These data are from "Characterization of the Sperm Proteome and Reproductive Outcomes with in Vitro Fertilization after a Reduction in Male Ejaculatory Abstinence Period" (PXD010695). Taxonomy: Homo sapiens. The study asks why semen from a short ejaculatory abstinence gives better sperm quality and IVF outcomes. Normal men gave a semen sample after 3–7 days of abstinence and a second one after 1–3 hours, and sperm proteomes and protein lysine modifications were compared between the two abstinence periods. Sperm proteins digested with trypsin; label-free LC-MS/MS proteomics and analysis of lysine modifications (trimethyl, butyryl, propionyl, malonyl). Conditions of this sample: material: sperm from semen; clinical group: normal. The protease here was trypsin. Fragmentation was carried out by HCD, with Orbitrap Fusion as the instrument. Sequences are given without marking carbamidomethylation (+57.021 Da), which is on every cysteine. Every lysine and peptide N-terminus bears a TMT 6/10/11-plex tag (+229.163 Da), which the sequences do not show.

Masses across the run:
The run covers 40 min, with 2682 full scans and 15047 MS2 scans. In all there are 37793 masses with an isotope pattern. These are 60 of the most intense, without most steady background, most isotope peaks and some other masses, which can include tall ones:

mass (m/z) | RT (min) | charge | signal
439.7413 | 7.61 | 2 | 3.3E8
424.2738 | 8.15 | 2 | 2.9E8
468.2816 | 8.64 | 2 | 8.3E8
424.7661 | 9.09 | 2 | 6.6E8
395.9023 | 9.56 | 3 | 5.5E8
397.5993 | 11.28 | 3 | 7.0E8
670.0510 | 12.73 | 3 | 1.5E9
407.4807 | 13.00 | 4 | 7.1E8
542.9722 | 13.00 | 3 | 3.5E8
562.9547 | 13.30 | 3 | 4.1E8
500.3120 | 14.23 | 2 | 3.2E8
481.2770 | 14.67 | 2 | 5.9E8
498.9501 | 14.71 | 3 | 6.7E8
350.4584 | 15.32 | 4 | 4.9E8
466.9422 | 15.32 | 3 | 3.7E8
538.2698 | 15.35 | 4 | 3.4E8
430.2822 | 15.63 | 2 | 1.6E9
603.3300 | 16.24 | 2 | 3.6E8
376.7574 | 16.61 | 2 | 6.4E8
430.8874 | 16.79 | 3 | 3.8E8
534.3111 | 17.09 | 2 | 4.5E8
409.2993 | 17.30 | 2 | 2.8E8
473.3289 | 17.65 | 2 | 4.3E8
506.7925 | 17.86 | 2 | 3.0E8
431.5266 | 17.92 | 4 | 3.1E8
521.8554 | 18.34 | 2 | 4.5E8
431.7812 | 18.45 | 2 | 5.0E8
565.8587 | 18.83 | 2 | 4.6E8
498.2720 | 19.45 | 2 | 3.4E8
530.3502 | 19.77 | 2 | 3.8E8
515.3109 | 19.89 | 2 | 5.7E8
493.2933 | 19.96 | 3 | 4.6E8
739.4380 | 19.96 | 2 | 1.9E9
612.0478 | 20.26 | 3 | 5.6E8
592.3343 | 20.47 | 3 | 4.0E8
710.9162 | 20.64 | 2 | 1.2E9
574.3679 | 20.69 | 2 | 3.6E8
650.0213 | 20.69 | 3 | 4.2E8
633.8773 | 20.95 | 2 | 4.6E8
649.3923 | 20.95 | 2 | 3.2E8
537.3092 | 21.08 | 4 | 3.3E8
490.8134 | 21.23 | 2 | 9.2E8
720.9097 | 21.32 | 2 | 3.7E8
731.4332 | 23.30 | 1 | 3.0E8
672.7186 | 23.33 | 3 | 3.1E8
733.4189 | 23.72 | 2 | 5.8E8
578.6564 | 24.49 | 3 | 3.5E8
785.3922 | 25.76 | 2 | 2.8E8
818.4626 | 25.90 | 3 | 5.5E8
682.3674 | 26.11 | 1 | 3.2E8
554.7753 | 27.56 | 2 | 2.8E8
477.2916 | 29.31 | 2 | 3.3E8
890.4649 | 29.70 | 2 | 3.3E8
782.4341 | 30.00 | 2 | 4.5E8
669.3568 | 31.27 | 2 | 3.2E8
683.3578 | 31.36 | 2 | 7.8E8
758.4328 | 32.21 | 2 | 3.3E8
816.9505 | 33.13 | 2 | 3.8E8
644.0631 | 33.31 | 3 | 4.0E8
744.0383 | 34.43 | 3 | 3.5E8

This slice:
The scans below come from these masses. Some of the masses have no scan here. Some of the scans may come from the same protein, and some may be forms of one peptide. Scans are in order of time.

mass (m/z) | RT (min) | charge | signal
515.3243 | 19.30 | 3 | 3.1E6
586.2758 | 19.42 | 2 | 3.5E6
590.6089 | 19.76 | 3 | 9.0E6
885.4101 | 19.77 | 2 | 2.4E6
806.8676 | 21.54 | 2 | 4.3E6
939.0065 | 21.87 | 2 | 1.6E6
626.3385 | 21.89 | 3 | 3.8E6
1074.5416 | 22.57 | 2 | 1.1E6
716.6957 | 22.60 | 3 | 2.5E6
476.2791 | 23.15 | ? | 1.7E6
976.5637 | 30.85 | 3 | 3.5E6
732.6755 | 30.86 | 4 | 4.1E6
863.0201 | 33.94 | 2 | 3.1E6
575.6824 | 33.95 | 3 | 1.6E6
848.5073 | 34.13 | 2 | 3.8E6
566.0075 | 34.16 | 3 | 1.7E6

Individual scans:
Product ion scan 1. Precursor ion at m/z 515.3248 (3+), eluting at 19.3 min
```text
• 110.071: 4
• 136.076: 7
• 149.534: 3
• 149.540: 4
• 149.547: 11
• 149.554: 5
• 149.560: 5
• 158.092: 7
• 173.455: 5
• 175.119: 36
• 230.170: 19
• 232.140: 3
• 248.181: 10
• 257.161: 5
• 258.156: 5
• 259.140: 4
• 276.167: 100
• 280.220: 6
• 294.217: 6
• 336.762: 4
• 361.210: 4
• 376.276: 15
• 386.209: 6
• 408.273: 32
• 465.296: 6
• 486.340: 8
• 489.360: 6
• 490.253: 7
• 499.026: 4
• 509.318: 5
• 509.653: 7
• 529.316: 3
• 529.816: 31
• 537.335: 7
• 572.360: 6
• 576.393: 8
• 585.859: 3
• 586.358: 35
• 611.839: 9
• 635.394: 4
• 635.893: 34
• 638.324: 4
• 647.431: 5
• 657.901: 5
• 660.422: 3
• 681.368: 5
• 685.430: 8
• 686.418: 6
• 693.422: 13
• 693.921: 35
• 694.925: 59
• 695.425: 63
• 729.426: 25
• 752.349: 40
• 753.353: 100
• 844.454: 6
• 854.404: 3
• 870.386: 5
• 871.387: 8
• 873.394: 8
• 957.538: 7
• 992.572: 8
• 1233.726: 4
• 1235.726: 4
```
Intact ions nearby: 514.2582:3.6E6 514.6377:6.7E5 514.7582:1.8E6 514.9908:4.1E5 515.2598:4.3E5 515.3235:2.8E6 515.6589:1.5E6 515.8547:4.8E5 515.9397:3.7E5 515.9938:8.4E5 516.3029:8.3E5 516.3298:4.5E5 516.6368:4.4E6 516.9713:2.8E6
Interpretation: KIDNELVVR
Confidence: 99%
Protein: NADH-cytochrome b5 reductase 2 (CYB5R2, Q6BCY4)
Fragment annotation:
mz,ion
175.119,y1
486.340,y4
729.426,y6
844.454,y7
957.538,y8
294.217,b1^2+
408.273,b3^2+
465.296,b4^2+
529.816,b5^2+
586.358,b6^2+
635.893,b7^2+
685.430,b8^2+
158.092,y1-NH3
257.161,y2-NH3
509.318,precursor-H2O^3+
509.653,precursor-NH3^3+
230.170,tag ion

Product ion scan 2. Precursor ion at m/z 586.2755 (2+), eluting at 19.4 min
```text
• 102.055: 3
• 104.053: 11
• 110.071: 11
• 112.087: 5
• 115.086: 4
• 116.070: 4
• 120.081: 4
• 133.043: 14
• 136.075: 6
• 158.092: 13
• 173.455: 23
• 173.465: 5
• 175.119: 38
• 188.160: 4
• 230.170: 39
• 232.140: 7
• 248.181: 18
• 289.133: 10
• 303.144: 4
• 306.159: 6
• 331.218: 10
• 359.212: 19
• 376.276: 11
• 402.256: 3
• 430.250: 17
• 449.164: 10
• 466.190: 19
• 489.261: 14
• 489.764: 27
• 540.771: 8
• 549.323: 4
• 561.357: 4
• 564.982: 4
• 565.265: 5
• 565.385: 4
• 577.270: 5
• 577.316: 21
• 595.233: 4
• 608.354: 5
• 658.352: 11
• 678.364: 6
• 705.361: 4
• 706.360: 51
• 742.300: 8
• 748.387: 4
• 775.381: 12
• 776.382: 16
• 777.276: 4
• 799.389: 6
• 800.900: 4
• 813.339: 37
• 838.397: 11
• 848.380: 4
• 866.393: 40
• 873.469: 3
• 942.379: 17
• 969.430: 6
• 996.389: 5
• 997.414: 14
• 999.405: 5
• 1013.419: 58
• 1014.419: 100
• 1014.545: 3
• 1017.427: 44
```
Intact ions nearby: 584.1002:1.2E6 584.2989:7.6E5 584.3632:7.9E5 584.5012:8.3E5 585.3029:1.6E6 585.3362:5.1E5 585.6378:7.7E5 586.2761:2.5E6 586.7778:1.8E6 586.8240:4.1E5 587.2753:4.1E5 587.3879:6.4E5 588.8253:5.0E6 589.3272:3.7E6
Interpretation: EAFECMR
Confidence: 99%
Protein: Elongator complex protein 1 (ELP1, O95163)
Fragment annotation:
mz,ion
175.119,y1
306.159,y2
466.190,y3
595.233,y4
742.300,y5
813.339,y6
359.212,b1
430.250,b2
577.316,b3
706.360,b4
866.393,b5
158.092,y1-NH3
289.133,y2-NH3
449.164,y3-NH3
848.380,b5-H2O
331.218,a1
402.256,a2
549.323,a3
678.364,a4
838.397,a5
577.270,precursor-H2O^2+
102.055,imm. E
104.053,imm. M
112.087,imm. R-NH3
120.081,imm. F
133.043,imm. C(cam)
230.170,tag ion

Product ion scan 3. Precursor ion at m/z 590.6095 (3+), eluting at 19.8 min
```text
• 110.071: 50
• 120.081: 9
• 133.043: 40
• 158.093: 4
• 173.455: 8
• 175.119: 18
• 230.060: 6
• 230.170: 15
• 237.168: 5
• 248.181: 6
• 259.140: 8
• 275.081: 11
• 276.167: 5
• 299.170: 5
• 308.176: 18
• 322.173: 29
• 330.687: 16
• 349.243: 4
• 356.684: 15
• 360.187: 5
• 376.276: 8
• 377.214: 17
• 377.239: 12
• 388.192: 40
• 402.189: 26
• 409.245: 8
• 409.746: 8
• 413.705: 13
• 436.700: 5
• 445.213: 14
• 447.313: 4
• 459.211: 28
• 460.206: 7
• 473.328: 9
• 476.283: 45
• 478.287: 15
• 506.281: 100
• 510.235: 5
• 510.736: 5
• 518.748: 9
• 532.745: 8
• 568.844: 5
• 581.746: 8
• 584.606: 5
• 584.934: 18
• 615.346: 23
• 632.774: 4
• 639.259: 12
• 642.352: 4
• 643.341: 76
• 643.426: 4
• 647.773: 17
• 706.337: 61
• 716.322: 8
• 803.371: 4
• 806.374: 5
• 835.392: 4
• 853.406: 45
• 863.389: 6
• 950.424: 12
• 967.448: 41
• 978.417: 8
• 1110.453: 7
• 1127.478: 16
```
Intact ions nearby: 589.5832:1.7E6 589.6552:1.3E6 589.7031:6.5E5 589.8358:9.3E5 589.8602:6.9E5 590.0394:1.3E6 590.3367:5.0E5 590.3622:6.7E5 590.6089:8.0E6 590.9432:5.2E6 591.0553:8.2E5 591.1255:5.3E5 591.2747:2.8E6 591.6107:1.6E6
Interpretation: FEHCNFN(+0.98)DVTTR
Confidence: 95%
Protein: CD59 glycoprotein (CD59, P13987)
Fragment annotation:
mz,ion
175.119,y1
276.167,y2
377.214,y3
476.283,y4
706.337,y6
853.406,y7
967.448,y8
1127.478,y9
632.774,y10^2+
377.239,b1
506.281,b2
643.341,b3
322.173,b3^2+
803.371,b4
402.189,b4^2+
459.211,b5^2+
532.745,b6^2+
647.773,b8^2+
158.093,y1-NH3
259.140,y2-NH3
360.187,y3-NH3
835.392,y7-H2O
950.424,y8-NH3
1110.453,y9-NH3
581.746,b7-NH3^2+
639.259,b8-NH3^2+
349.243,a1
478.287,a2
615.346,a3
584.606,precursor-H2O^3+
584.934,precursor-NH3^3+
275.081,int(CN)
110.071,imm. H
120.081,imm. F
133.043,imm. C(cam)
230.170,tag ion

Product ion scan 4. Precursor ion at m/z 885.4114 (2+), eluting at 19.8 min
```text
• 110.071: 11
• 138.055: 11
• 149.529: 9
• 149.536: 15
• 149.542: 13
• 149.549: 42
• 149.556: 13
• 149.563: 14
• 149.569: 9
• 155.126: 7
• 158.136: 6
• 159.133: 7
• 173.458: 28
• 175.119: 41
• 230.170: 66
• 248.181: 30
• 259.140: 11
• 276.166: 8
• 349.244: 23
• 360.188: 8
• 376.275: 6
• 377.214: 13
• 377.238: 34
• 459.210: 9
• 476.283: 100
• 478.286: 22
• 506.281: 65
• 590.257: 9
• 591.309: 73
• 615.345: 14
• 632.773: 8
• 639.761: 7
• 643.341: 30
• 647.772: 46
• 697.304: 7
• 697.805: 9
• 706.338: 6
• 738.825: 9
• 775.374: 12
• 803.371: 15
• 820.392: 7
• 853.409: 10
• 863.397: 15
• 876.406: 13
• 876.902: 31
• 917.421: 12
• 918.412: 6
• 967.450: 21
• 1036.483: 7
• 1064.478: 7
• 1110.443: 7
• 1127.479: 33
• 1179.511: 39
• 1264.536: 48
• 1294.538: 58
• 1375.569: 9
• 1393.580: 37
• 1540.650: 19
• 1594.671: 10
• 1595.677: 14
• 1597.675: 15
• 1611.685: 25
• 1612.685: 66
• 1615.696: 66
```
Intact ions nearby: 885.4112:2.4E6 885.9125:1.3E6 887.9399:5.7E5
Same neutral mass as scan 3, at another charge and at about the same time. Recurring here: that scan's y2, y3, y4, y6, y7, y8, y9 and y10^2+.
Interpretation: FEHCNFN(+0.98)DVTTR
Confidence: 99%
Protein: CD59 glycoprotein (CD59, P13987)
Fragment annotation:
mz,ion
175.119,y1
276.166,y2
377.214,y3
476.283,y4
591.309,y5
706.338,y6
853.409,y7
967.450,y8
1127.479,y9
1264.536,y10
632.773,y10^2+
377.238,b1
506.281,b2
643.341,b3
803.371,b4
917.421,b5
1064.478,b6
1179.511,b7
590.257,b7^2+
1294.538,b8
647.772,b8^2+
697.304,b9^2+
259.140,y2-NH3
360.188,y3-NH3
1110.443,y9-NH3
738.825,b10-H2O^2+
349.244,a1
478.286,a2
615.345,a3
775.374,a4
1036.483,a6
876.406,precursor-H2O^2+
876.902,precursor-NH3^2+
110.071,imm. H
230.170,tag ion
697.805,b9^2+ isotope

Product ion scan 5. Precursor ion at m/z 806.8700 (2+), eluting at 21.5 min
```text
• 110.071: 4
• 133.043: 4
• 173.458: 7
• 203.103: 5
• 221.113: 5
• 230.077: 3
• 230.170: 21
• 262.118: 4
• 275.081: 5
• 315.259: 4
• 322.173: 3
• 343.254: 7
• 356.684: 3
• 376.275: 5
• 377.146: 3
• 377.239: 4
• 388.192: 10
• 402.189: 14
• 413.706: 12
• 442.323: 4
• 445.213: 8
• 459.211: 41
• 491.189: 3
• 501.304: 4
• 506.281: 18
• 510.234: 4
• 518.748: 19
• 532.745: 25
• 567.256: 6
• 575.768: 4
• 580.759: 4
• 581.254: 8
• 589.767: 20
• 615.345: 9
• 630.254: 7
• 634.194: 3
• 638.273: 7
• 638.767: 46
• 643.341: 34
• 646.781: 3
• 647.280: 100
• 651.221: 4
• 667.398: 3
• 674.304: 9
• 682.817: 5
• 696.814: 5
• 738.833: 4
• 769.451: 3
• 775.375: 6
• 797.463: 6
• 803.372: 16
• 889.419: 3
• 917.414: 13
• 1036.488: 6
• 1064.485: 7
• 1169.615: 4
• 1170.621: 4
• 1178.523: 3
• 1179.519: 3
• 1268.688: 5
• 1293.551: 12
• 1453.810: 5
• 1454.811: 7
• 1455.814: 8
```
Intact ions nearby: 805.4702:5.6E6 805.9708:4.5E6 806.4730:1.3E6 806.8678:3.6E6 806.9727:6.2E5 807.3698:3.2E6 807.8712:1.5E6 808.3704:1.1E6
Relative to scan 3, this peptide measures about 157.08 Da lighter. The peaks in common include scan 3's b1, b2, b3, b4, b5^2+ and b6^2+.
Interpretation: FEHCNFNDVTT
Confidence: 99%
Protein: CD59 glycoprotein (CD59, P13987)
Fragment annotation:
mz,ion
221.113,y2
377.239,b1
506.281,b2
643.341,b3
803.372,b4
917.414,b5
459.211,b5^2+
1064.485,b6
532.745,b6^2+
1178.523,b7
589.767,b7^2+
1293.551,b8
647.280,b8^2+
696.814,b9^2+
203.103,y2-H2O
580.759,b7-H2O^2+
581.254,b7-NH3^2+
638.273,b8-H2O^2+
638.767,b8-NH3^2+
615.345,a3
775.375,a4
889.419,a5
1036.488,a6
230.077,int(ND)
262.118,int(NF)
275.081,int(CN)
377.146,int(FND)
491.189,int(NFND)
110.071,imm. H
133.043,imm. C(cam)
230.170,tag ion
1179.519,b7 isotope

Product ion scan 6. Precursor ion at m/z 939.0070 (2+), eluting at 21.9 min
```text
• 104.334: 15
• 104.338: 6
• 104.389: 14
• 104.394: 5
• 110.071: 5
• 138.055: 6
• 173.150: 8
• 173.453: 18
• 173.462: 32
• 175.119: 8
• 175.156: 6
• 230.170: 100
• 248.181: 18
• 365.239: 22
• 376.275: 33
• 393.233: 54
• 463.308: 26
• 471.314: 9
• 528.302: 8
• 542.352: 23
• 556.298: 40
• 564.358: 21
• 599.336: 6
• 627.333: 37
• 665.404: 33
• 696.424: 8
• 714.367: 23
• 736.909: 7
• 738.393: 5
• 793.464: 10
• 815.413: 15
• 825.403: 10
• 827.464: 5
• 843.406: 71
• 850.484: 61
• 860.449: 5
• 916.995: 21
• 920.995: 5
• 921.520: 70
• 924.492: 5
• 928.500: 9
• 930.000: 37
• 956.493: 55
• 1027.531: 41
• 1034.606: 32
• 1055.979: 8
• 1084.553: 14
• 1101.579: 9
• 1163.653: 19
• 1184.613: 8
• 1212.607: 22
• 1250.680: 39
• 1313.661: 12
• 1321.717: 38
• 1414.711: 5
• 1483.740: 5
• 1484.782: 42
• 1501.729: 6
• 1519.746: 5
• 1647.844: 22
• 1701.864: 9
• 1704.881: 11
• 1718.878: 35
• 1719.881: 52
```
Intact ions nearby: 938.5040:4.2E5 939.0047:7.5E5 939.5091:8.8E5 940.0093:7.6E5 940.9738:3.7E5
Interpretation: YYASEIAGQTTSK
Confidence: 99%
Protein: Short/branched chain specific acyl-CoA dehydrogenase, mitochondrial (ACADSB, P45954)
Fragment annotation:
mz,ion
376.275,y1
463.308,y2
564.358,y3
665.404,y4
793.464,y5
850.484,y6
921.520,y7
1034.606,y8
1163.653,y9
1250.680,y10
1321.717,y11
1484.782,y12
393.233,b1
556.298,b2
627.333,b3
714.367,b4
843.406,b5
956.493,b6
1027.531,b7
1084.553,b8
1212.607,b9
1313.661,b10
1414.711,b11
1501.729,b12
825.403,b5-H2O
1483.740,b12-H2O
365.239,a1
528.302,a2
599.336,a3
815.413,a5
928.500,a6
1184.613,a9
930.000,precursor-H2O^2+
230.170,tag ion

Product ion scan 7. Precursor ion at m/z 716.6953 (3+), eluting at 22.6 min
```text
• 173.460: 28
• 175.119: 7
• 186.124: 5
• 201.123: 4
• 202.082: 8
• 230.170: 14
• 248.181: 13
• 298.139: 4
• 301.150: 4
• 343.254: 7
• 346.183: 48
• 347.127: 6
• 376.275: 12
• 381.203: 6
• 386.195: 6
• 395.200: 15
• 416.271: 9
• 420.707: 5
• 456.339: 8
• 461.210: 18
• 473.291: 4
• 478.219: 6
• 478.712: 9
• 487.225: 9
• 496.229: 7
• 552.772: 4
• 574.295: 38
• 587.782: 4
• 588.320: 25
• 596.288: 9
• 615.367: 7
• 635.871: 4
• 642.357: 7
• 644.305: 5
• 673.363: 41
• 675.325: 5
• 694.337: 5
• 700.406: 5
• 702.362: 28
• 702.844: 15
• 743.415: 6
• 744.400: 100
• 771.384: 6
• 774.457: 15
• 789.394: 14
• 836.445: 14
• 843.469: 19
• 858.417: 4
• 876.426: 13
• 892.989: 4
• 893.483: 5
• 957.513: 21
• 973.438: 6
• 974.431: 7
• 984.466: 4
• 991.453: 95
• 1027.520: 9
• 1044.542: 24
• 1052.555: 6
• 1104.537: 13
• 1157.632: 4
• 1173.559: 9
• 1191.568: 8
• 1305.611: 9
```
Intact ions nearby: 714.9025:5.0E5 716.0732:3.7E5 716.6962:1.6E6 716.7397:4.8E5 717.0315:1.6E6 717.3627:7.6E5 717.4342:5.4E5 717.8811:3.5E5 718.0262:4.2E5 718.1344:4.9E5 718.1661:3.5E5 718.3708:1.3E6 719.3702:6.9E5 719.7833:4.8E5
Interpretation: SVGDNSSDLSNVAVIDGNR
Confidence: 99%
Protein: Elongator complex protein 1 (ELP1, O95163)
Fragment annotation:
mz,ion
175.119,y1
346.183,y3
461.210,y4
574.295,y5
673.363,y6
744.400,y7
843.469,y8
957.513,y9
1044.542,y10
1157.632,y11
416.271,b2
473.291,b3
588.320,b4
702.362,b5
789.394,b6
876.426,b7
991.453,b8
1104.537,b9
1191.568,b10
1305.611,b11
1027.520,y10-NH3
771.384,b6-H2O
858.417,b7-H2O
973.438,b8-H2O
974.431,b8-NH3
1173.559,b10-H2O
201.123,int(LS)
202.082,int(NS)
301.150,int(SNV)
230.170,tag ion

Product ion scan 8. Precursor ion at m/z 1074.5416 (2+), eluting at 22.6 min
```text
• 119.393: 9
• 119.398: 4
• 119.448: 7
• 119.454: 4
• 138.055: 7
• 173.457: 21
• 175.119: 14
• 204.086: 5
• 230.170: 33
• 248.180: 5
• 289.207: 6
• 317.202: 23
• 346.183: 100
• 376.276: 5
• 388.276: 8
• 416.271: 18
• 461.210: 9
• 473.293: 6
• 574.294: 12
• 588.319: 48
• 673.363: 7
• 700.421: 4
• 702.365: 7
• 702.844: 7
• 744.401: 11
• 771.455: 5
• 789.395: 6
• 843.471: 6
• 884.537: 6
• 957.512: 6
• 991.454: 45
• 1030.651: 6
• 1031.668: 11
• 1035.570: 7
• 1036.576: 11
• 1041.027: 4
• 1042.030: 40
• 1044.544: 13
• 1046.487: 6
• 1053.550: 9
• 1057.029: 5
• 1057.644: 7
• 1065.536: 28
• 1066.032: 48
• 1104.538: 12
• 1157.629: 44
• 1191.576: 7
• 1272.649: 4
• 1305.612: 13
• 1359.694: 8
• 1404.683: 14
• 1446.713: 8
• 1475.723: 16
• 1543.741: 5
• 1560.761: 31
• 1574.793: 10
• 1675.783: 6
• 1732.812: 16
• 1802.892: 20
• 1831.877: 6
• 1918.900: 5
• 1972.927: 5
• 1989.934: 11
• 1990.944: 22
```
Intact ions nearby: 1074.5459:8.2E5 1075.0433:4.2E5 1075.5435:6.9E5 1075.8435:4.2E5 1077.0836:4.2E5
The same neutral mass as scan 7, at another charge and at about the same time. Recurring here: scan 7's y4, y5, y6, y7, y8, y9, y10 and y11.
Interpretation: SVGDNSSDLSNVAVIDGNR
Confidence: 99%
Protein: Elongator complex protein 1 (ELP1, O95163)
Fragment annotation:
mz,ion
175.119,y1
346.183,y3
461.210,y4
574.294,y5
673.363,y6
744.401,y7
843.471,y8
957.512,y9
1044.544,y10
1157.629,y11
1272.649,y12
1359.694,y13
1446.713,y14
1560.761,y15
1675.783,y16
1732.812,y17
1831.877,y18
317.202,b1
416.271,b2
473.293,b3
588.319,b4
702.365,b5
789.395,b6
991.454,b8
1104.538,b9
1191.576,b10
1305.612,b11
1404.683,b12
1475.723,b13
1574.793,b14
1802.892,b16
1543.741,y15-NH3
289.207,a1
388.276,a2
1065.536,precursor-H2O^2+
1066.032,precursor-NH3^2+
230.170,tag ion

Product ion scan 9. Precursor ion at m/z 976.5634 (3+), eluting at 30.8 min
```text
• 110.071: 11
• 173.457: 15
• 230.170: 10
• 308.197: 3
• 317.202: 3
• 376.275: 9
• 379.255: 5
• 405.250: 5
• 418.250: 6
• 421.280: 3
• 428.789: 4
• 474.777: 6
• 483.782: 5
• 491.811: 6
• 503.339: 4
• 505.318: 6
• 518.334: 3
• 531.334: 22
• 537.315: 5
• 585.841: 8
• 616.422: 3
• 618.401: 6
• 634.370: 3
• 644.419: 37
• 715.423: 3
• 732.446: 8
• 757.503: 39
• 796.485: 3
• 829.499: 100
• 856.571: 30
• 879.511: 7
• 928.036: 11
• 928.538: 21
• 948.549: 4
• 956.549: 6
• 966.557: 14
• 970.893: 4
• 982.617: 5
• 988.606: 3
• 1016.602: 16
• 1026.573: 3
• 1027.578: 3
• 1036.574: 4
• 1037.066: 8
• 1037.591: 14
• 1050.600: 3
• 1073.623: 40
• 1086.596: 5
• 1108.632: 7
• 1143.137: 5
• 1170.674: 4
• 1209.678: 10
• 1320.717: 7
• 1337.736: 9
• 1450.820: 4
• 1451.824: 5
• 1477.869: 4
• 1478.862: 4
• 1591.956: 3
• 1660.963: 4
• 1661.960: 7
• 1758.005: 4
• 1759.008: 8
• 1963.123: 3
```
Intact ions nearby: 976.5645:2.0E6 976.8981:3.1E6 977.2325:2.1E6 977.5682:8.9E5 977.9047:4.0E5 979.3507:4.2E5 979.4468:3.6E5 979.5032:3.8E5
Interpretation: STLILVCGPPPLIQTAAHPNLEK
Confidence: 99%
Protein: NADH-cytochrome b5 reductase 2 (CYB5R2, Q6BCY4)
Fragment annotation:
mz,ion
376.275,y1
505.318,y2
618.401,y3
732.446,y4
829.499,y5
966.557,y6
483.782,y6^2+
1037.591,y7
1108.632,y8
1209.678,y9
1337.736,y10
1450.820,y11
1660.963,y13
1758.005,y14
879.511,y14^2+
928.036,y15^2+
956.549,y16^2+
317.202,b1
418.250,b2
531.334,b3
644.419,b4
757.503,b5
856.571,b6
1016.602,b7
1073.623,b8
1170.674,b9
1477.869,b12
715.423,y4-NH3
948.549,y6-H2O
474.777,y6-H2O^2+
1320.717,y10-NH3
503.339,a3
616.422,a4
988.606,a7
970.893,precursor-NH3^3+
308.197,int(PPL)
405.250,int(PPPL)
421.280,int(PPLI)
518.334,int(PPPLI)
110.071,imm. H
230.170,tag ion
928.538,y15^2+ isotope
1451.824,y11 isotope
1478.862,b12 isotope
1661.960,y13 isotope
1759.008,y14 isotope

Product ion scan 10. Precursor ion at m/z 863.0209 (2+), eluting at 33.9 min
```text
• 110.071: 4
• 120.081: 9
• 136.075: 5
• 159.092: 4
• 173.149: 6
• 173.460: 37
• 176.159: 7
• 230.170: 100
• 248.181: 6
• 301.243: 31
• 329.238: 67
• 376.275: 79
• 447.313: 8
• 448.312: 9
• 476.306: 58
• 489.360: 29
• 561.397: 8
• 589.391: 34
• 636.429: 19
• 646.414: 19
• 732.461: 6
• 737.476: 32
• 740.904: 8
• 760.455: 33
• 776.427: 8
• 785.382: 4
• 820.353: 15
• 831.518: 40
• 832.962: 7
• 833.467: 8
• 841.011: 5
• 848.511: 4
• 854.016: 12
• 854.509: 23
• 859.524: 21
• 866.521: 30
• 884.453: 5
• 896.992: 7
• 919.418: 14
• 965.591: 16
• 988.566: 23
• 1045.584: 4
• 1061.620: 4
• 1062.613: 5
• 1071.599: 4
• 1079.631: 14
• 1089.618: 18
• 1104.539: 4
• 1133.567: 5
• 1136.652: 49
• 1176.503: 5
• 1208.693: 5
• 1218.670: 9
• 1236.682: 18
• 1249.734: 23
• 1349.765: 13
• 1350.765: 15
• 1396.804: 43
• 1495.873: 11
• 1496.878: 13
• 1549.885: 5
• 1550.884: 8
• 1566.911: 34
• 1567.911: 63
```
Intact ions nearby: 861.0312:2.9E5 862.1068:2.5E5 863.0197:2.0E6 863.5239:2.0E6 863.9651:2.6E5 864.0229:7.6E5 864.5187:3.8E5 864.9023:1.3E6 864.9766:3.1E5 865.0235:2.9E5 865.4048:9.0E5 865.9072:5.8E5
Interpretation: VFLGNVETFIK
Confidence: 99%
Protein: Elongator complex protein 1 (ELP1, O95163)
Fragment annotation:
mz,ion
376.275,y1
489.360,y2
636.429,y3
737.476,y4
866.521,y5
965.591,y6
1079.631,y7
1136.652,y8
1249.734,y9
1396.804,y10
329.238,b1
476.306,b2
589.391,b3
646.414,b4
760.455,b5
859.524,b6
988.566,b7
1089.618,b8
1236.682,b9
1349.765,b10
848.511,y5-H2O
1061.620,y7-H2O
1062.613,y7-NH3
1071.599,b8-H2O
1218.670,b9-H2O
301.243,a1
448.312,a2
561.397,a3
732.461,a5
1208.693,a9
854.016,precursor-H2O^2+
854.509,precursor-NH3^2+
120.081,imm. F
230.170,tag ion
1350.765,b10 isotope

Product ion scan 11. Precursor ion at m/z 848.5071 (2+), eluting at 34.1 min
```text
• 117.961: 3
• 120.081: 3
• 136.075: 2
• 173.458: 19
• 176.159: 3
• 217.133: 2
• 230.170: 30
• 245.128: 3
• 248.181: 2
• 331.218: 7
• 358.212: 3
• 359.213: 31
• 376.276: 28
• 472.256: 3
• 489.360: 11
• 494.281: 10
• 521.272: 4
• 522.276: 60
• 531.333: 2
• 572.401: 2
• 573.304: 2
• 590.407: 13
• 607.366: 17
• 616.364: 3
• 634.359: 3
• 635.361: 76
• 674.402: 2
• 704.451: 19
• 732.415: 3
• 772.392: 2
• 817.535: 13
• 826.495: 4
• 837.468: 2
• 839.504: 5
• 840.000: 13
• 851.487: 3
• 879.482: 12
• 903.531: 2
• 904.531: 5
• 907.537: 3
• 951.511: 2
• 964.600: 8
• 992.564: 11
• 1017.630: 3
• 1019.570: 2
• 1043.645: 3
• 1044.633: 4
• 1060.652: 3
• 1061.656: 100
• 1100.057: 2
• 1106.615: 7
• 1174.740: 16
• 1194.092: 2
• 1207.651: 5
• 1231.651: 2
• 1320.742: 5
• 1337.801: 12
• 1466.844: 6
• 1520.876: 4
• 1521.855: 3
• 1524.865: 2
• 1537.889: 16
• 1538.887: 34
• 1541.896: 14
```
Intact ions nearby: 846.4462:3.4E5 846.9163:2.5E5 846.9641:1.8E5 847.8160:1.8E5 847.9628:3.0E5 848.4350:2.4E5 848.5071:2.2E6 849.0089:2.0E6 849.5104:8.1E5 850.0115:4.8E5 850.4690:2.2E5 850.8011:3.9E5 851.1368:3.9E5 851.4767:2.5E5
Interpretation: EYLPFLNTLK
Confidence: 99%
Protein: Elongator complex protein 1 (ELP1, O95163)
Fragment annotation:
mz,ion
376.276,y1
489.360,y2
590.407,y3
704.451,y4
817.535,y5
964.600,y6
1061.656,y7
531.333,y7^2+
1174.740,y8
1337.801,y9
359.213,b1
522.276,b2
635.361,b3
732.415,b4
879.482,b5
992.564,b6
1106.615,b7
1207.651,b8
1320.742,b9
572.401,y3-H2O
1043.645,y7-H2O
1044.633,y7-NH3
331.218,a1
494.281,a2
607.366,a3
851.487,a5
839.504,precursor-H2O^2+
840.000,precursor-NH3^2+
217.133,int(PF-CO)
245.128,int(PF)
358.212,int(LPF)
472.256,int(PFLN)
521.272,int(YLPF)
573.304,int(PFLNT)
120.081,imm. F
136.075,imm. Y
230.170,tag ion

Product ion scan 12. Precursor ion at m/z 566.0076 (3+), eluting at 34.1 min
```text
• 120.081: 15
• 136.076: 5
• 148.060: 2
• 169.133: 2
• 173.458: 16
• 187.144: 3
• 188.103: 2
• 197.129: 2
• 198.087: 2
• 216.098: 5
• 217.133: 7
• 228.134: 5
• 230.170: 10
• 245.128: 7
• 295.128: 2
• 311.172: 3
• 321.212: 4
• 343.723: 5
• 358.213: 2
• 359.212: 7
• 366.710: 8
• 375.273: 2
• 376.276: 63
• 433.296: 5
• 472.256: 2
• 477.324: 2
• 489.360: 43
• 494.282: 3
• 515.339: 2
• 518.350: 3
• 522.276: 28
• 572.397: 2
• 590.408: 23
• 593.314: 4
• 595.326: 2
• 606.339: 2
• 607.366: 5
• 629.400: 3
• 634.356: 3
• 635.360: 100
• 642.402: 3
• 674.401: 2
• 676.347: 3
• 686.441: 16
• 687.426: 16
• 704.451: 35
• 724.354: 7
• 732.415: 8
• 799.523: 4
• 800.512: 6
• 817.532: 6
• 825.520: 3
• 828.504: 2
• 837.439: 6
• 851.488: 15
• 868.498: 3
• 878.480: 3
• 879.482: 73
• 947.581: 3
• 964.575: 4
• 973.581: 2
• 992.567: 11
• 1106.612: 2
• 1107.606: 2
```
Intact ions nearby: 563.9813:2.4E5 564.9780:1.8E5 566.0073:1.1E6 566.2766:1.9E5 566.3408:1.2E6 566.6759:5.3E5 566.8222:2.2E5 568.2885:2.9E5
The same neutral mass as scan 11, in a different charge state and at about the same time. The peaks in common include scan 11's b5, b6, b7, y1, y2, y3, y4 and y5.
Interpretation: EYLPFLNTLK
Confidence: 99%
Protein: Elongator complex protein 1 (ELP1, O95163)
Fragment annotation:
mz,ion
376.276,y1
489.360,y2
590.408,y3
704.451,y4
817.532,y5
359.212,b1
522.276,b2
635.360,b3
732.415,b4
879.482,b5
992.567,b6
1106.612,b7
572.397,y3-H2O
686.441,y4-H2O
687.426,y4-NH3
343.723,y4-H2O^2+
799.523,y5-H2O
800.512,y5-NH3
947.581,y6-NH3
494.282,a2
607.366,a3
851.488,a5
964.575,a6
188.103,int(NT-CO)
198.087,int(NT-H2O)
216.098,int(NT)
217.133,int(PF-CO)
228.134,int(LN)
245.128,int(PF)
358.213,int(LPF)
472.256,int(PFLN)
120.081,imm. F
136.076,imm. Y
230.170,tag ion
1107.606,b7 isotope

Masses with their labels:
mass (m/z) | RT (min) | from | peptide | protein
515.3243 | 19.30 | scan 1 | KIDNELVVR | CYB5R2
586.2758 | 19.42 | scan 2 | EAFECMR | ELP1
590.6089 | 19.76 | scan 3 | FEHCNFN(+0.98)DVTTR | CD59
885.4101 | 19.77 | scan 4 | FEHCNFN(+0.98)DVTTR | CD59
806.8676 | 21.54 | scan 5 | FEHCNFNDVTT | CD59
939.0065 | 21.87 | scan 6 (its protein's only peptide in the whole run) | YYASEIAGQTTSK | ACADSB (rests on one peptide)
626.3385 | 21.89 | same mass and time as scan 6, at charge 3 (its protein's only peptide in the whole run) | YYASEIAGQTTSK | ACADSB (rests on one peptide)
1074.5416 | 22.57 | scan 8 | SVGDNSSDLSNVAVIDGNR | ELP1
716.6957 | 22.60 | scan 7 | SVGDNSSDLSNVAVIDGNR | ELP1
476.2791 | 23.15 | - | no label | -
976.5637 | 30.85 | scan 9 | STLILVCGPPPLIQTAAHPNLEK | CYB5R2
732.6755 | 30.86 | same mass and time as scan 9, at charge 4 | STLILVCGPPPLIQTAAHPNLEK | CYB5R2
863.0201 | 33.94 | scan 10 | VFLGNVETFIK | ELP1
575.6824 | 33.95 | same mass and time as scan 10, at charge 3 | VFLGNVETFIK | ELP1
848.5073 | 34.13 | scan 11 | EYLPFLNTLK | ELP1
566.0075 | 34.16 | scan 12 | EYLPFLNTLK | ELP1

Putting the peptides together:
- Scans 1 and 9: 2 peptides of NADH-cytochrome b5 reductase 2 (CYB5R2, Q6BCY4). These scans cover residues 59-67 and 243-265 of its 276 residues.
- Scans 2, 7, 8, 10, 11 and 12: 4 peptides of Elongator complex protein 1 (ELP1, O95163). These scans cover residues 380-398, 740-746, 762-772 and 916-925 of its 1332 residues.
- Scans 3, 4 and 5: 2 peptides of CD59 glycoprotein (CD59, P13987). These scans cover residues 67-78 of its 128 residues.